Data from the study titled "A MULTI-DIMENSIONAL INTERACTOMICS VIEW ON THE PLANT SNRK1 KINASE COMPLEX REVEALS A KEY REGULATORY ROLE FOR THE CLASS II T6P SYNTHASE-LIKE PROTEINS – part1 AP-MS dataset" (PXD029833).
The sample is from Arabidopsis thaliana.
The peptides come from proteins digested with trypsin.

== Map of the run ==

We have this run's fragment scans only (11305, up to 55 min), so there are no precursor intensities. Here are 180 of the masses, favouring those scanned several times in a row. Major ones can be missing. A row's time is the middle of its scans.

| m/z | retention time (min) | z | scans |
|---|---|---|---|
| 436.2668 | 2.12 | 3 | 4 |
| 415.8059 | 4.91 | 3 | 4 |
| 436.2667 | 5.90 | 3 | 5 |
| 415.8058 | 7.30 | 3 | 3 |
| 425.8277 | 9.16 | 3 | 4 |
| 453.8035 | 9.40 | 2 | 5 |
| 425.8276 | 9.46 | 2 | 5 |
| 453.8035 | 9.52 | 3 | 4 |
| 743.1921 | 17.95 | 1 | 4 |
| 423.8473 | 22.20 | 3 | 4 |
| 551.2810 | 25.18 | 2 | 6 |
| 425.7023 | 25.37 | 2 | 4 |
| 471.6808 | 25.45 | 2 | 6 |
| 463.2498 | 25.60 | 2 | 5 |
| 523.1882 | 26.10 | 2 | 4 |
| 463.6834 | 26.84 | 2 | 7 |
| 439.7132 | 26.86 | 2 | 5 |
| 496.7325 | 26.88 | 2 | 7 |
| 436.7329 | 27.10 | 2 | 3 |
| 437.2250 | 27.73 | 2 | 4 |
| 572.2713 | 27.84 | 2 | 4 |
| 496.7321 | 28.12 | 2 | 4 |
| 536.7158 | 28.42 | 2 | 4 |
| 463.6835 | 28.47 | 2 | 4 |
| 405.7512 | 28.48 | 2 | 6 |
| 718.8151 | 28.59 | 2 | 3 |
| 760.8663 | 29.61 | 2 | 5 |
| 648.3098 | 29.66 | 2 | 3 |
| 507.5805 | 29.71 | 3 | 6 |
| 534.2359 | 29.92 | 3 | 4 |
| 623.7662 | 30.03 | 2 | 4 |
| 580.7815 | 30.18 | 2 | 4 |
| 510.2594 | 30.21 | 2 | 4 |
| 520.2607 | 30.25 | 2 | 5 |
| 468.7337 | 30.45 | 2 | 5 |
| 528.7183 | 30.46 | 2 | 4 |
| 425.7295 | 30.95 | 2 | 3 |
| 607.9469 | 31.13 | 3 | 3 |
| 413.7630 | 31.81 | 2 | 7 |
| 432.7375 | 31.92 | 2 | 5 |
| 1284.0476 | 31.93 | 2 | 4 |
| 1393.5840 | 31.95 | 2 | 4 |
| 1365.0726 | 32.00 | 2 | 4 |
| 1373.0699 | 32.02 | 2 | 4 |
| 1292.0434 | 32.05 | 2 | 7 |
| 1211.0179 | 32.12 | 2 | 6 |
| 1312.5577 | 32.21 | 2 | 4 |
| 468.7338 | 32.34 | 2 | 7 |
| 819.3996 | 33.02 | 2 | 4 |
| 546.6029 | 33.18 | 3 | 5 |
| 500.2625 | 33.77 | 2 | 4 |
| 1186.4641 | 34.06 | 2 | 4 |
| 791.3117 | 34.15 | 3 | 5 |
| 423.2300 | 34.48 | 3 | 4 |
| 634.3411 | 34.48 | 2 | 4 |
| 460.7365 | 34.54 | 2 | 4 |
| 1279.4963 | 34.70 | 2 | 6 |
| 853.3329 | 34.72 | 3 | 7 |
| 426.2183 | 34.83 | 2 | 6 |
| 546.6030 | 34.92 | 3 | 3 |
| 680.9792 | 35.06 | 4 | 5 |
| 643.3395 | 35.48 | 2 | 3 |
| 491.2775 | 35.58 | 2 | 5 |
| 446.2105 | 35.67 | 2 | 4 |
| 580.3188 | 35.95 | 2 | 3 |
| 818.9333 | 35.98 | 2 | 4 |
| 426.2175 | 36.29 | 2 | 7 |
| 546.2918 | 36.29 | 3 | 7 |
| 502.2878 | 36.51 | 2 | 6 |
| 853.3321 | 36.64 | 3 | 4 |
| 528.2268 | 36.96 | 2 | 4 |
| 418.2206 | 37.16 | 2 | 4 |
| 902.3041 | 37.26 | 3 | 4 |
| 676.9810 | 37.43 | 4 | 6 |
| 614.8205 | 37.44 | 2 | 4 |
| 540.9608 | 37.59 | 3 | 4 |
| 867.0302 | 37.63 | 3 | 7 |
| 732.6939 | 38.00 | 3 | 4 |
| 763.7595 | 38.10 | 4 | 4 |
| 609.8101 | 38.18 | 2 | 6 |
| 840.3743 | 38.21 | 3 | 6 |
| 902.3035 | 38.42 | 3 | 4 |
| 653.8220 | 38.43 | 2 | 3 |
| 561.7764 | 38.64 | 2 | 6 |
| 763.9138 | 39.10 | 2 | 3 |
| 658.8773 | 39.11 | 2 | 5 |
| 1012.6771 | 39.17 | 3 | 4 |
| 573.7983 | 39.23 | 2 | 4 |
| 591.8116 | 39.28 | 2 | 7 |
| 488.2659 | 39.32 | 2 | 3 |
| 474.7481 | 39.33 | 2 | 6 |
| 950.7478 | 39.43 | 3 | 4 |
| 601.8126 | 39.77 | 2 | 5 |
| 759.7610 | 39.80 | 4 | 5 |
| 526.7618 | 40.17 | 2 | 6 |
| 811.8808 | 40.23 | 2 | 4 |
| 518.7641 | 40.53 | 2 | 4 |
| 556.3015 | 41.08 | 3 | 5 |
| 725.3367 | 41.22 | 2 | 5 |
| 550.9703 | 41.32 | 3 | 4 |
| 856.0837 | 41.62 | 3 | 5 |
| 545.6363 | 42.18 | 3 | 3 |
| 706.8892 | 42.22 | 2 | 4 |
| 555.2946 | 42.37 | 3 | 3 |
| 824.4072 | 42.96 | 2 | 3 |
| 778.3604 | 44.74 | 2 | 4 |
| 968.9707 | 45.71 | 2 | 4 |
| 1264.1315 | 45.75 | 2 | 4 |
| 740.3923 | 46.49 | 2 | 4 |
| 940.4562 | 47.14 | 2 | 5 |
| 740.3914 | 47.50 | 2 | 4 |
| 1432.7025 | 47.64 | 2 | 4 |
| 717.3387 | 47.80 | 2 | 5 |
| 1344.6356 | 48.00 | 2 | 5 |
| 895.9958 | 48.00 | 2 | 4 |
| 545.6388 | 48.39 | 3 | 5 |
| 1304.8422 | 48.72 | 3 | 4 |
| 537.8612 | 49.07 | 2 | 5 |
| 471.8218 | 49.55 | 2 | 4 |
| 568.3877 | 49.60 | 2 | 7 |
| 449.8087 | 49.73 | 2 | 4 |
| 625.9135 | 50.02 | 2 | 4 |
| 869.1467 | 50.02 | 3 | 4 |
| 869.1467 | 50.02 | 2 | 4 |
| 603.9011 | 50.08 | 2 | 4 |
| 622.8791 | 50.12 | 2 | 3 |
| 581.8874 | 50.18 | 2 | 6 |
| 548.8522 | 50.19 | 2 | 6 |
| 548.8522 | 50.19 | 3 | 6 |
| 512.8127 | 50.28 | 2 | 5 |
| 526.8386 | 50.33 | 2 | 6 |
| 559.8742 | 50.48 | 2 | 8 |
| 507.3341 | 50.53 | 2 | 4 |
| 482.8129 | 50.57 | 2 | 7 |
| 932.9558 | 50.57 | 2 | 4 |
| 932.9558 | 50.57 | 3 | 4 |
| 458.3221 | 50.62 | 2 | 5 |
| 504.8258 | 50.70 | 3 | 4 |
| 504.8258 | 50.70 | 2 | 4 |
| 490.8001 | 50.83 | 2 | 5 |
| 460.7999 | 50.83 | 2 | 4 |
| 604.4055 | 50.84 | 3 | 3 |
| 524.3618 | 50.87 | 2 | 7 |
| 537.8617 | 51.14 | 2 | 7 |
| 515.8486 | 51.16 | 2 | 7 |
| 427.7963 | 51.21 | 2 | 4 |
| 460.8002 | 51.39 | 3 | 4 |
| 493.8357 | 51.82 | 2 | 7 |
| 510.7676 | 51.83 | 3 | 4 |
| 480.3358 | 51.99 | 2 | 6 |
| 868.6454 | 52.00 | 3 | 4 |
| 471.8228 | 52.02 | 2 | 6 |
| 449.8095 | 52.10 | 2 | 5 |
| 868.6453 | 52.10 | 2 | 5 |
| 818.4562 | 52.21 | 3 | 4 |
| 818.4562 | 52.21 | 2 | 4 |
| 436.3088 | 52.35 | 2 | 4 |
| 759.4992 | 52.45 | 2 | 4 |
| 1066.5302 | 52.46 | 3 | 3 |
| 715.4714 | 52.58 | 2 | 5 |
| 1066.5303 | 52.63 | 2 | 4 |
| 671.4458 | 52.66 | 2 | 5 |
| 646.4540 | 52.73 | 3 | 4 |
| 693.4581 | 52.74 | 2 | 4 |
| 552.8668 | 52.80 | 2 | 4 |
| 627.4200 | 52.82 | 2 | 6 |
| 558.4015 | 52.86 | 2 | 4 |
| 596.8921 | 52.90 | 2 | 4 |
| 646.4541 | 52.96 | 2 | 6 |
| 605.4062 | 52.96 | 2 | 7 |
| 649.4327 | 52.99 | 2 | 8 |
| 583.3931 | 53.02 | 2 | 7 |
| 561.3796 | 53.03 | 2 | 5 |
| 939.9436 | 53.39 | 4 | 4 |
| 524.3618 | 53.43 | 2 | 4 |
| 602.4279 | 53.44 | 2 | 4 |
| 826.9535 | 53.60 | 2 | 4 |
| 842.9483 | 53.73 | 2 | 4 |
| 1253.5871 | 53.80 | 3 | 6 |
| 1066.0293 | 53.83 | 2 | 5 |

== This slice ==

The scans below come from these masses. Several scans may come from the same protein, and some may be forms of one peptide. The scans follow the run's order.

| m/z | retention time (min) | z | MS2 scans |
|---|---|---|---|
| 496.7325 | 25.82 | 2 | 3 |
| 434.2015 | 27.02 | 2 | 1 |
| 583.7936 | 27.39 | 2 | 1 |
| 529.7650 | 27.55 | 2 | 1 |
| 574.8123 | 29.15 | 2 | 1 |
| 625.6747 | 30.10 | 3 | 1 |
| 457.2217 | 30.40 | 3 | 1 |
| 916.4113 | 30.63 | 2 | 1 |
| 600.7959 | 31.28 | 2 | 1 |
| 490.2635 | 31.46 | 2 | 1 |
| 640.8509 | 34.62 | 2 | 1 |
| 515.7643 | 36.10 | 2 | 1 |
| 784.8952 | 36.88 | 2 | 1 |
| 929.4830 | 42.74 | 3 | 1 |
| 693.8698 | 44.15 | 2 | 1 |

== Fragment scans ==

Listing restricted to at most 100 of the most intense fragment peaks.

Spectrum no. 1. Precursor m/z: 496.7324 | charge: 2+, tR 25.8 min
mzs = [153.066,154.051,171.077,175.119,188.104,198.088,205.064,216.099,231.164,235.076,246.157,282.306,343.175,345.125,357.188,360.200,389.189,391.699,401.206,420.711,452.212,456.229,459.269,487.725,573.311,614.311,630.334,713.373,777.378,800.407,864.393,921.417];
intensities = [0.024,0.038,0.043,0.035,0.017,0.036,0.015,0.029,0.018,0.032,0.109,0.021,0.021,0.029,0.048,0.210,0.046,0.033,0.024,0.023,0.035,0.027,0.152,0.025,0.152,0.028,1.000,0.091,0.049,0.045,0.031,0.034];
Labelled peaks: none
ID: no peptide assigned

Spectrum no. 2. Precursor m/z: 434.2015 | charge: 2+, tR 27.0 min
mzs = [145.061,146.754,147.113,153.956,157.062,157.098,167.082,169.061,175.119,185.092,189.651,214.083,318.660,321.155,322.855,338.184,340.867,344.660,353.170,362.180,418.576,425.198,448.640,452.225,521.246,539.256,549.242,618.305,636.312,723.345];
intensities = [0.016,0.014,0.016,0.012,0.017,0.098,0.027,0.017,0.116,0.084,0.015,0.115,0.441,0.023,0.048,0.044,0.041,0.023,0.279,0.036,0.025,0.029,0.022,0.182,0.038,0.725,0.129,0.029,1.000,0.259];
Labelled peaks:
mz,ion
636.312,y5
539.256,y4
318.660,y5(2+)
353.170,y6-H2O(2+)
723.345,y6
452.225,y3
175.119,y1
214.083,b3-H2O
157.098,int SP-CO
185.092,int SP
338.184,y2
521.246,y4-H2O
362.180,y6(2+)
618.305,y5-H2O
425.198,parent-H2O(2+)
167.082,int SP-H2O
321.155,y2-NH3
145.061,b2
ID: GSSPSNYR
Estimated confidence: 99%
Protein: Flowering time control protein FCA (C24_LOCUS18204, A0A5S9XUY3)

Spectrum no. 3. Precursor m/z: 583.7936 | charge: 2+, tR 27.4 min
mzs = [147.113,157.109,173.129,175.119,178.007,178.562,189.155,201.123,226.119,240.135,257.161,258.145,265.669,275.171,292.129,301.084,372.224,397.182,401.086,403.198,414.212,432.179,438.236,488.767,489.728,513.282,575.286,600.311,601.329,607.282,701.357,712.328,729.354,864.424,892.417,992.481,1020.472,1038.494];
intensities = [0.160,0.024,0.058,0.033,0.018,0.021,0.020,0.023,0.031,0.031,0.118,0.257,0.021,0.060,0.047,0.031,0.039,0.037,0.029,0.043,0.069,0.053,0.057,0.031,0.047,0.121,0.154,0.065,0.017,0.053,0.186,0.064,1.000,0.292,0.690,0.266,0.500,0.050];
Labelled peaks:
mz,ion
729.354,b6
892.417,b7
1020.472,b8
864.424,a7
992.481,a8
258.145,y2-NH3
701.357,a6
147.113,y1
575.286,parent-NH3(2+)
513.282,b4
257.161,y2-H2O
414.212,b3
600.311,b5
712.328,b6-NH3
275.171,y2
438.236,y3
292.129,int YQ
397.182,b3-NH3
ID: RQEVSEYQK
Estimated confidence: 99%
Protein: Pinin/SDK/MemA protein domain-containing protein (At1g15200, A0A654E9Y9)

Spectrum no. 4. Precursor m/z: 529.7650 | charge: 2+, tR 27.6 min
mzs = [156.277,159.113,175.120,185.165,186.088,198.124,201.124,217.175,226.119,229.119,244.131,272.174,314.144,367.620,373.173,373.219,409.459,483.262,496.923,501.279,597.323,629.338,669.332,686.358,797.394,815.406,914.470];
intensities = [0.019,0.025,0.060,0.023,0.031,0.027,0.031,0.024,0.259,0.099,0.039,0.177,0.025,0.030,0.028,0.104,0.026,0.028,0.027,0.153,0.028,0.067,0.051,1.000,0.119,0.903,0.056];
Labelled peaks:
mz,ion
686.358,y6
815.406,y7
226.119,b3-H2O
272.174,y2
501.279,y4
797.394,y7-H2O
373.219,y3
229.119,int VE
629.338,y5
175.120,y1
914.470,y8
669.332,y6-NH3
244.131,b3
201.124,int VE-CO
186.088,int GQ
483.262,y4-H2O
373.173,b4
ID: GSVEGQQTPR
Estimated confidence: 99%
Protein: E3 ubiquitin-protein ligase RING1-like (At3g19950, Q8LPN7)

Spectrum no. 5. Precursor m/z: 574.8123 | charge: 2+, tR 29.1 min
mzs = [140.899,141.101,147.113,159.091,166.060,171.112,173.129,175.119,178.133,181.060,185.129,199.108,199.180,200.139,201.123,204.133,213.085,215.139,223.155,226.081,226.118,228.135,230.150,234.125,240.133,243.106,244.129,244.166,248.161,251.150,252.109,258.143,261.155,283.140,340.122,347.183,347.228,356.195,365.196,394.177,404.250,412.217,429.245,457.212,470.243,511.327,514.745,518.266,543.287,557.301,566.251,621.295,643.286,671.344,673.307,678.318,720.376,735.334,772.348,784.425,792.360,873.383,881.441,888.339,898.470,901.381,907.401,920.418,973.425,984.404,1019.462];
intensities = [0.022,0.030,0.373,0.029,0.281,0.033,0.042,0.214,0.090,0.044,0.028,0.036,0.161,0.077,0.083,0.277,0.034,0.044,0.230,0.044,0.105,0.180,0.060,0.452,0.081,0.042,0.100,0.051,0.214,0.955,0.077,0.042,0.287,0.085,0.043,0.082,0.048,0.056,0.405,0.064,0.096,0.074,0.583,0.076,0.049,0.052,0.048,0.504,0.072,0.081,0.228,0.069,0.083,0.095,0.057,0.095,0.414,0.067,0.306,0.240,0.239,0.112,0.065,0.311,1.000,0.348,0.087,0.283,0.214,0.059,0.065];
Labelled peaks:
mz,ion
898.470,y8
251.150,b2
429.245,y4
518.266,y9(2+)
720.376,b6
365.196,b3
147.113,y1
261.155,y2
784.425,y7
223.155,a2
228.135,int NL
244.129,y2-NH3
671.344,y6
283.140,int NPA
347.183,b3-H2O
200.139,int NL-CO
252.109,int HN
412.217,y4-NH3
543.287,y5
881.441,y8-NH3
356.195,int NLQ
243.106,int QN
ID: LHNLQNPANK
Estimated confidence: 99%
Protein: DM2 domain-containing protein (At1g31760, A0A178W7A8)

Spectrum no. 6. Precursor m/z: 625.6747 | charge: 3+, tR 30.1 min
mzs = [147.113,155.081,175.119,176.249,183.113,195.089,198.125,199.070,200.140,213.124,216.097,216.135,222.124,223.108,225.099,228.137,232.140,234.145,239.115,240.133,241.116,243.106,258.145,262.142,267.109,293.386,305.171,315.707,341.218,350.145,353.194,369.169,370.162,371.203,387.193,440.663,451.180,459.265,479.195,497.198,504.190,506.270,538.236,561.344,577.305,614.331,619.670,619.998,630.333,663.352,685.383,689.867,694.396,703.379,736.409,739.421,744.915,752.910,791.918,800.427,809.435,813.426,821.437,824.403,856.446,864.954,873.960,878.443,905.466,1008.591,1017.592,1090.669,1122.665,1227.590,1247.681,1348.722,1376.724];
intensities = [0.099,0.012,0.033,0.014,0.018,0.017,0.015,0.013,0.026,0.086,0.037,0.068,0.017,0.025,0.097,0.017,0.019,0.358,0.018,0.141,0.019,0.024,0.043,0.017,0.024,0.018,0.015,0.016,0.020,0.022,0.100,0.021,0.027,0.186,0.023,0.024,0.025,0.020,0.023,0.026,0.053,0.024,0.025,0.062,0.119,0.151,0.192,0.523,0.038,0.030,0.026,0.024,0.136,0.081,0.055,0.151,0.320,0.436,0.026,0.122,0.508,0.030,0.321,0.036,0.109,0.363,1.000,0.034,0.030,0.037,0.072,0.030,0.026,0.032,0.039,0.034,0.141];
Labelled peaks:
mz,ion
873.960,y15(2+)
619.998,parent-NH3(3+)
809.435,y14(2+)
752.910,b13(2+)
864.954,b15(2+)
234.145,y2
821.437,b14(2+)
744.915,y13(2+)
619.670,parent-H2O(3+)
371.203,y3
240.133,b2-H2O
694.396,y12(2+)
800.427,y14-H2O(2+)
856.446,b15-NH3(2+)
353.194,y3-H2O
147.113,y1
225.099,int HS
703.379,b12(2+)
216.135,y2-H2O
561.344,y10(2+)
736.409,y13-NH3(2+)
258.145,b2
1008.591,y9
370.162,b3-NH3
685.383,y12-H2O(2+)
497.198,int EETH
506.270,int PTAVH
267.109,int HE
387.193,b3
241.116,b2-NH3
239.115,int TH
ID: KEETHEILRPTAVHSK
Estimated confidence: 99%
Protein: Transcription factor KUA1 (KUA1, Q9LVS0)

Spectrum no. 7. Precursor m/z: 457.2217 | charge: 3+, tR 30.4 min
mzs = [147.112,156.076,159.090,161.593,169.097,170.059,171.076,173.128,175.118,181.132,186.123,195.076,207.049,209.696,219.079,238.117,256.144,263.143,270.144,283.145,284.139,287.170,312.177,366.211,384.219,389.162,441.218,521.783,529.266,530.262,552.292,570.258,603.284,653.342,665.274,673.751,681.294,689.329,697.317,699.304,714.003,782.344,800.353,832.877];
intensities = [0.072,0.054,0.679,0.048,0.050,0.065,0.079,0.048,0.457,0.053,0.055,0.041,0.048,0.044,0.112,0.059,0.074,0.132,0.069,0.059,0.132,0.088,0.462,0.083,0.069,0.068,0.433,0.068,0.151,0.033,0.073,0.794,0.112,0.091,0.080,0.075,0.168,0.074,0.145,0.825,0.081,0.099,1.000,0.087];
Labelled peaks:
mz,ion
800.353,y6
699.304,y5
570.258,y4
159.090,imm W
312.177,y2
175.118,y1
441.218,y3
681.294,y5-H2O
284.139,int PW
782.344,y6-H2O
653.342,b6-H2O
287.170,b3
366.211,b4-H2O
256.144,int PW-CO
552.292,b5-H2O
384.219,b4
270.144,b3-NH3
186.123,b2
169.097,b2-NH3
ID: KGTPWTEEEHR
Estimated confidence: 99%
Protein: Transcription factor KUA1 (KUA1, Q9LVS0)

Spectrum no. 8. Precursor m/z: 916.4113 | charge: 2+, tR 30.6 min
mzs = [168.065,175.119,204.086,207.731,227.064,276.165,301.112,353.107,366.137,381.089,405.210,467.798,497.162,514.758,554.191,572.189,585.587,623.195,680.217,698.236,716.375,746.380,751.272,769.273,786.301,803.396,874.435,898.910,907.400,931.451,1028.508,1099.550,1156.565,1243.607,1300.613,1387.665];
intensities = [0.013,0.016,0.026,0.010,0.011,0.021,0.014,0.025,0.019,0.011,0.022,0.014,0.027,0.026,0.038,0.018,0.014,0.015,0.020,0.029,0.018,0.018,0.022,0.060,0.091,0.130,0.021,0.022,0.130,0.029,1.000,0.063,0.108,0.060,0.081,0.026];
Labelled peaks:
mz,ion
1028.508,y11
803.396,y8
907.400,parent-H2O(2+)
1156.565,y13
786.301,b10-H2O
1300.613,y15
1099.550,y12
1243.607,y14
931.451,y10
514.758,y11(2+)
1387.665,y16
405.210,y3
874.435,y9
276.165,y2
746.380,y7
572.189,b7-NH3
175.119,y1
301.112,b3
227.064,b2-NH3
ID: QDGSGSGSGAPGAGGGNLETR
Estimated confidence: 99%
Protein: a variant or close relative of E3 ubiquitin-protein ligase RING1-like (At3g19950, Q8LPN7)

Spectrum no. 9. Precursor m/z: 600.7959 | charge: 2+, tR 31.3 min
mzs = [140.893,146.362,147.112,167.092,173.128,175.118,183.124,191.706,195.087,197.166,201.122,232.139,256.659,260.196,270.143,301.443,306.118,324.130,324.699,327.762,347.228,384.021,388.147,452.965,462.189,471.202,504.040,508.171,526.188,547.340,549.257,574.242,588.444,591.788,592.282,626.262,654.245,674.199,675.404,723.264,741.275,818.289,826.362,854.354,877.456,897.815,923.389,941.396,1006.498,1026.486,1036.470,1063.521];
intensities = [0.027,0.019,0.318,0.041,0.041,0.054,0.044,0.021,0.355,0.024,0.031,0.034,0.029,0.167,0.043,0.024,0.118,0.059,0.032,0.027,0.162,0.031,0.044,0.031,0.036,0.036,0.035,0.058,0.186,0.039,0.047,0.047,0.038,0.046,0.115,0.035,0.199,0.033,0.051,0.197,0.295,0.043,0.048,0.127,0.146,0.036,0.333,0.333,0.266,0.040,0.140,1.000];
Labelled peaks:
mz,ion
1063.521,y10
195.087,b2
923.389,b9-H2O
941.396,b9
147.112,y1
741.275,b7
1006.498,y9
654.245,b6
723.264,b7-H2O
526.188,b5
260.196,y2
347.228,y3
877.456,y8
1036.470,b10-H2O
854.354,b8
306.118,b3-H2O
592.282,parent-NH3(2+)
324.130,b3
508.171,b5-H2O
675.404,y6
826.362,a8
591.788,parent-H2O(2+)
167.092,a2
173.128,int SL-CO
547.340,y5
462.189,b9-H2O(2+)
471.202,b9(2+)
201.122,int SL
ID: HGESDQSLSLK
Estimated confidence: 99%
Protein: Transcription factor KUA1 (KUA1, Q9LVS0)

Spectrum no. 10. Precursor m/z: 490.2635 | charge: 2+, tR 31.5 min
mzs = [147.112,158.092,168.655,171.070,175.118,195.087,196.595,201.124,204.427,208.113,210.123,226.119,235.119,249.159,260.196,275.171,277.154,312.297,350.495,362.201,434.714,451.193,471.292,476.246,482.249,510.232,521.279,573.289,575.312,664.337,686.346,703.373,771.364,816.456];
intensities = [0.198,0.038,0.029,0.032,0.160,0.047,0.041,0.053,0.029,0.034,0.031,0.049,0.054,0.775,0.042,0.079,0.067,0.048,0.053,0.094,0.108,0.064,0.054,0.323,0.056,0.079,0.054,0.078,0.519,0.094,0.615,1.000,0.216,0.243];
Labelled peaks:
mz,ion
703.373,y7
249.159,a2
686.346,y7-NH3
575.312,y6
476.246,y5
816.456,y8
147.112,y1
362.201,y4
275.171,y3
277.154,b2
201.124,y2-NH3
ID: YLQVNSGAK
Estimated confidence: 99%
Protein: K Homology domain-containing protein (AN1_LOCUS3396, A0A654EQR5)

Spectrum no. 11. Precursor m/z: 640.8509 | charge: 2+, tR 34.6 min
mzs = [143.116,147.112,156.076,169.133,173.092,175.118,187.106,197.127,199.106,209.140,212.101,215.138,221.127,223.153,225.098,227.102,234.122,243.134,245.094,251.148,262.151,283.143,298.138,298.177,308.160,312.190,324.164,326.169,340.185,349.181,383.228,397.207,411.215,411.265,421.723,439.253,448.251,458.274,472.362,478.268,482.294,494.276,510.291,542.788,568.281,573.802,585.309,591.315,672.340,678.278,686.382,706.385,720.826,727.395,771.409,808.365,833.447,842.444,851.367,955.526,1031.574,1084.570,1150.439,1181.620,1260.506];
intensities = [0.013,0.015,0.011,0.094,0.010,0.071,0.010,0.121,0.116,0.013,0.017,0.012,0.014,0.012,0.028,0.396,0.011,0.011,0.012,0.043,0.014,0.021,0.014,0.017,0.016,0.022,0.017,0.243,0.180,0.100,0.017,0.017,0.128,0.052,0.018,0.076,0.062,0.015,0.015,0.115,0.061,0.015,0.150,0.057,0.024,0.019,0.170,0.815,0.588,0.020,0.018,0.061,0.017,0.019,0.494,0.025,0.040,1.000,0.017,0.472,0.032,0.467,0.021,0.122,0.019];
Labelled peaks:
mz,ion
842.444,y8
591.315,y11(2+)
672.340,y6
771.409,y7
955.526,y9
1084.570,y10
227.102,int PE
326.169,b3
340.185,int PEI
585.309,y5
510.291,b5
1181.620,y11
197.127,b2
199.106,int PE-CO
478.268,y9(2+)
349.181,y3
169.133,a2
439.253,b4
175.118,y1
448.251,y4
482.294,a5
542.788,y10(2+)
833.447,b8
225.098,int SH
568.281,y5-NH3
421.723,y8(2+)
324.164,int VSH
298.177,a3
308.160,b3-H2O
262.151,y2
215.138,int EI-CO
243.134,int EI
187.106,int VS
ID: VPEIAVSHVSSR
Estimated confidence: 99%
Protein: Pumilio homolog 24 (APUM24, Q9LRZ3)

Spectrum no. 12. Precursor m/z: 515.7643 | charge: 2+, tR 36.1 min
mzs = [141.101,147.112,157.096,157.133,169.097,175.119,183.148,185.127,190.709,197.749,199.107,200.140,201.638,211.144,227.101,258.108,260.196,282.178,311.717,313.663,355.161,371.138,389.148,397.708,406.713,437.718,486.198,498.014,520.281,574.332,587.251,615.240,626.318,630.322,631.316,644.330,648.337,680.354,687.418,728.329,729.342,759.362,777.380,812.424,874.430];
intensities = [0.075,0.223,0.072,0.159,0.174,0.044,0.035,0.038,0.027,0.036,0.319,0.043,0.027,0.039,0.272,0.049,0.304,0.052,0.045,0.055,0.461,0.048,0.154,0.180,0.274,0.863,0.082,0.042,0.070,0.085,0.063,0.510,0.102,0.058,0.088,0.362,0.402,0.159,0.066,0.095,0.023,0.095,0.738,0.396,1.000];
Labelled peaks:
mz,ion
874.430,y7
437.718,y7(2+)
777.380,y6
615.240,int PEQME
355.161,int PEQ
648.337,y5
199.107,int PE-CO
260.196,y2
227.101,int PE
147.112,y1
389.148,int EQM
759.362,y6-H2O
728.329,int PEQMEI
631.316,y5-NH3
486.198,int PEQM
157.096,b2
520.281,y4
630.322,y5-H2O
258.108,int EQ
371.138,int EQM-H2O
ID: GVPEQMEIK
Estimated confidence: 99%
Protein: K Homology domain-containing protein (AN1_LOCUS3396, A0A654EQR5)

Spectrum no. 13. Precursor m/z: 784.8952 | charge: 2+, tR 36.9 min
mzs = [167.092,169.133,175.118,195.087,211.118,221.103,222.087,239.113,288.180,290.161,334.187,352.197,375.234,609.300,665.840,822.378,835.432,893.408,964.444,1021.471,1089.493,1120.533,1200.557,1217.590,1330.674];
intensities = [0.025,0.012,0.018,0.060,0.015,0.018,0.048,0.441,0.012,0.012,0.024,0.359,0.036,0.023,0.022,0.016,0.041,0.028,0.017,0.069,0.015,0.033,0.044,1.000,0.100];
Labelled peaks:
mz,ion
1217.590,y12
239.113,b2
352.197,b3
1330.674,y13
1021.471,y10
1200.557,y12-NH3
375.234,y3
1120.533,y11
893.408,y8
334.187,b3-H2O
609.300,y12(2+)
665.840,y13(2+)
175.118,y1
221.103,b2-H2O
964.444,y9
822.378,y7
211.118,a2
ID: THIPVGAASMNDISR
Estimated confidence: 99%
Protein: Flowering time control protein FCA (C24_LOCUS18204, A0A5S9XUY3)

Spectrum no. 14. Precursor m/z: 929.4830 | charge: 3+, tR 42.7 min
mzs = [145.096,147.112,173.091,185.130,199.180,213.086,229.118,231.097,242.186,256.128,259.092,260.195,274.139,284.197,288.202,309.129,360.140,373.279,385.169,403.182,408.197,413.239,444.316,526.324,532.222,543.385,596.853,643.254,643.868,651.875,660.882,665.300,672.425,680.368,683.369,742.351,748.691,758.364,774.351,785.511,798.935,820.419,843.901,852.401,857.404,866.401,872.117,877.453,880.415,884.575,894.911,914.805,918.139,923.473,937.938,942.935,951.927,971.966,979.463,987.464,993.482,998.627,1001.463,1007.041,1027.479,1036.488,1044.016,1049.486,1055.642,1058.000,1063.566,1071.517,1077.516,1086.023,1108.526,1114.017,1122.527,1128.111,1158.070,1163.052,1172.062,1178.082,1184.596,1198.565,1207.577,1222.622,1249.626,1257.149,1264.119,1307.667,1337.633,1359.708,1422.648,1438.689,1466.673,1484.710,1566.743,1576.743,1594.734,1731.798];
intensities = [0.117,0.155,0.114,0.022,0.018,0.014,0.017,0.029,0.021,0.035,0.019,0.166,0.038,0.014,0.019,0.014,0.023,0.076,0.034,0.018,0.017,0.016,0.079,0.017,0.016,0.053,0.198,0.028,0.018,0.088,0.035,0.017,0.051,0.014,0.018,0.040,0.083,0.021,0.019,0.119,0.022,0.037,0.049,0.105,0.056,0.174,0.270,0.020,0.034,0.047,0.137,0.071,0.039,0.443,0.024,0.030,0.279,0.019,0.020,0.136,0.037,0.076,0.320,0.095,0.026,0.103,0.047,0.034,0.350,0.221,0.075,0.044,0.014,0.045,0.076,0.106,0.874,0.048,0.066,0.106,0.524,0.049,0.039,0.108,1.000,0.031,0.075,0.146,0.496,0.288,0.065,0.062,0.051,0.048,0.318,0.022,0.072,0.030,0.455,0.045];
Labelled peaks:
mz,ion
1207.577,b21(2+)
1122.527,b19(2+)
1172.062,b20(2+)
1264.119,b22(2+)
1594.734,b13
923.473,parent-H2O(3+)
1055.642,y10
1001.463,b17(2+)
1466.673,b12
1307.667,y22(2+)
951.927,b16(2+)
872.117,y22(3+)
1058.000,b18(2+)
596.853,y11(2+)
866.401,b14(2+)
260.195,y2
147.112,y1
1257.149,y21(2+)
894.911,b15(2+)
785.511,y7
145.096,a2
173.091,b2
1198.565,b21-H2O(2+)
1114.017,b19-NH3(2+)
1163.052,b20-H2O(2+)
1007.041,y17(2+)
651.875,y12-H2O(2+)
444.316,y4
998.627,y9
373.279,y3
1566.743,a13
1337.633,b11
543.385,y5
672.425,y6
1128.111,y19(2+)
884.575,y8
1731.798,b14
274.139,b3
660.882,y12(2+)
256.128,b3-H2O
1049.486,b18-NH3(2+)
385.169,b4-H2O
942.935,b16-H2O(2+)
231.097,int TE
643.254,b6-H2O
360.140,int TEE
798.935,y14(2+)
242.186,y2-H2O
259.092,int EE
774.351,b7
403.182,b4
408.197,int HGNV
229.118,int EV
413.239,int LEVA
532.222,b5
284.197,int VAL
213.086,int TE-H2O
309.129,int HGN
ID: TATEEEIRPYFEQHGNVLEVALIK
Estimated confidence: 99%
Protein: Flowering time control protein FCA (C24_LOCUS18204, A0A5S9XUY3)

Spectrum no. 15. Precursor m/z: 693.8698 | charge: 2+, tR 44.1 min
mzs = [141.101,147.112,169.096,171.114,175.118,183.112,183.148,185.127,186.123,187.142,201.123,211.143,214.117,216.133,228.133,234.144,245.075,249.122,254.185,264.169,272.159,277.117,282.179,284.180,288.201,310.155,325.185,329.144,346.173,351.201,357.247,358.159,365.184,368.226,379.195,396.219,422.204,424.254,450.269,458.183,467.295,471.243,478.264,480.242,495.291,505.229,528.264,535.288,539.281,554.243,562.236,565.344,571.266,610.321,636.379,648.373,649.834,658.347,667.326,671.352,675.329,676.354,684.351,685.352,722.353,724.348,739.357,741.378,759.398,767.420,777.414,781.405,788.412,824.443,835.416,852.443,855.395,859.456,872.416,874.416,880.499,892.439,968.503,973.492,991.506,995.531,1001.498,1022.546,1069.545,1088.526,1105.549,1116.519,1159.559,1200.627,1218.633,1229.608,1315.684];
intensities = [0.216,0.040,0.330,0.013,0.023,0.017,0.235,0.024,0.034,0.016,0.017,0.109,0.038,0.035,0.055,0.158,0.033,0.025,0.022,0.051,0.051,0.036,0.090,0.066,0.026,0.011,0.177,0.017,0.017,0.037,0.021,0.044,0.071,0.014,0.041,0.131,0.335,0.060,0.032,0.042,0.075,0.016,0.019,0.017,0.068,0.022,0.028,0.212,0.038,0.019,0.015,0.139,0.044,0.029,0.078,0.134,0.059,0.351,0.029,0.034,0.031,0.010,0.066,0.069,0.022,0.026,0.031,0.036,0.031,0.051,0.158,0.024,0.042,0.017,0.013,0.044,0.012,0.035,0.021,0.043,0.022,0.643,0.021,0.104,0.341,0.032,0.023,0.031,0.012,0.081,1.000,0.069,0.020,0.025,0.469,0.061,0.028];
Labelled peaks:
mz,ion
1105.549,y10
892.439,y8
1218.633,y11
658.347,y12(2+)
991.506,y9
422.204,y4
169.096,b2
183.148,int PI-CO
141.101,a2
535.288,y5
325.185,int PIN
234.144,y2
777.414,y7
648.373,y6
396.219,b4
211.143,int PI
973.492,y9-H2O
282.179,b3
1088.526,y10-NH3
467.295,a5
365.184,y3
685.352,parent-NH3(2+)
495.291,b5
424.254,int PINV
649.834,y12-NH3(2+)
228.133,int IN
264.169,b3-H2O
852.443,b8
358.159,int DEL
458.183,int NVDE
379.195,b4-NH3
147.112,y1
214.117,int NV
539.281,int PINVD
216.133,y2-H2O
186.123,int NV-CO
245.075,int DE
759.398,y7-H2O
1022.546,b10
739.357,b7
610.321,b6
1315.684,y12
1200.627,y11-H2O
254.185,a3
478.264,b5-NH3
824.443,a8
329.144,int NVD
471.243,int DELL
368.226,a4
835.416,b8-NH3
171.114,int LG
ID: APINVDELLGMSK
Estimated confidence: 99%
Protein: Transcription factor KUA1 (KUA1, Q9LVS0)

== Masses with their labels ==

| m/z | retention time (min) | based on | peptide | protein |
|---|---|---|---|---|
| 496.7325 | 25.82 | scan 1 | unassigned | - |
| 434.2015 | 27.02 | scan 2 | GSSPSNYR | Flowering time control protein FCA (A0A5S9XUY3) |
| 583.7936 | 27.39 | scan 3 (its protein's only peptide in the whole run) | RQEVSEYQK | Pinin/SDK/MemA protein domain-containing protein (A0A654E9Y9) (rests on one peptide) |
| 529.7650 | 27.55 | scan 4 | GSVEGQQTPR | At3g19950 |
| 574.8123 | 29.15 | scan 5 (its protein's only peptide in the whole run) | LHNLQNPANK | DM2 domain-containing protein (A0A178W7A8) (rests on one peptide) |
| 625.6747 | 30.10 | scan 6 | KEETHEILRPTAVHSK | KUA1 |
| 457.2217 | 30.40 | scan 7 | KGTPWTEEEHR | KUA1 |
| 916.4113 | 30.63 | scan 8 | QDGSGSGSGAPGAGGGNLETR | a variant or close relative of At3g19950 |
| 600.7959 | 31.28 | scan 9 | HGESDQSLSLK | KUA1 |
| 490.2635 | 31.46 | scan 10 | YLQVNSGAK | K Homology domain-containing protein (A0A654EQR5) |
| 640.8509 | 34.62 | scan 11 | VPEIAVSHVSSR | APUM24 |
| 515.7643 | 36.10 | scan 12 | GVPEQMEIK | K Homology domain-containing protein (A0A654EQR5) |
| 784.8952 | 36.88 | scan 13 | THIPVGAASMNDISR | Flowering time control protein FCA (A0A5S9XUY3) |
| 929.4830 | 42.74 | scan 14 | TATEEEIRPYFEQHGNVLEVALIK | Flowering time control protein FCA (A0A5S9XUY3) |
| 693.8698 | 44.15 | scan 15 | APINVDELLGMSK | KUA1 |

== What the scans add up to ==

- Scans 2, 13 and 14: 3 peptides of Flowering time control protein FCA (C24_LOCUS18204, A0A5S9XUY3). These scans cover residues 86-93, 256-279 and 842-856 of its 873 residues.
- Scans 4 and 8: 2 peptides of E3 ubiquitin-protein ligase RING1-like (At3g19950, Q8LPN7) or of its close relatives.
- Scans 6, 7, 9 and 15: 4 peptides of Transcription factor KUA1 (KUA1, Q9LVS0). These scans cover residues 94-104, 288-316 and 325-335 of its 365 residues.
- Scans 10 and 12: 2 peptides of K Homology domain-containing protein (AN1_LOCUS3396, A0A654EQR5). These scans cover residues 256-264 and 317-325 of its 763 residues.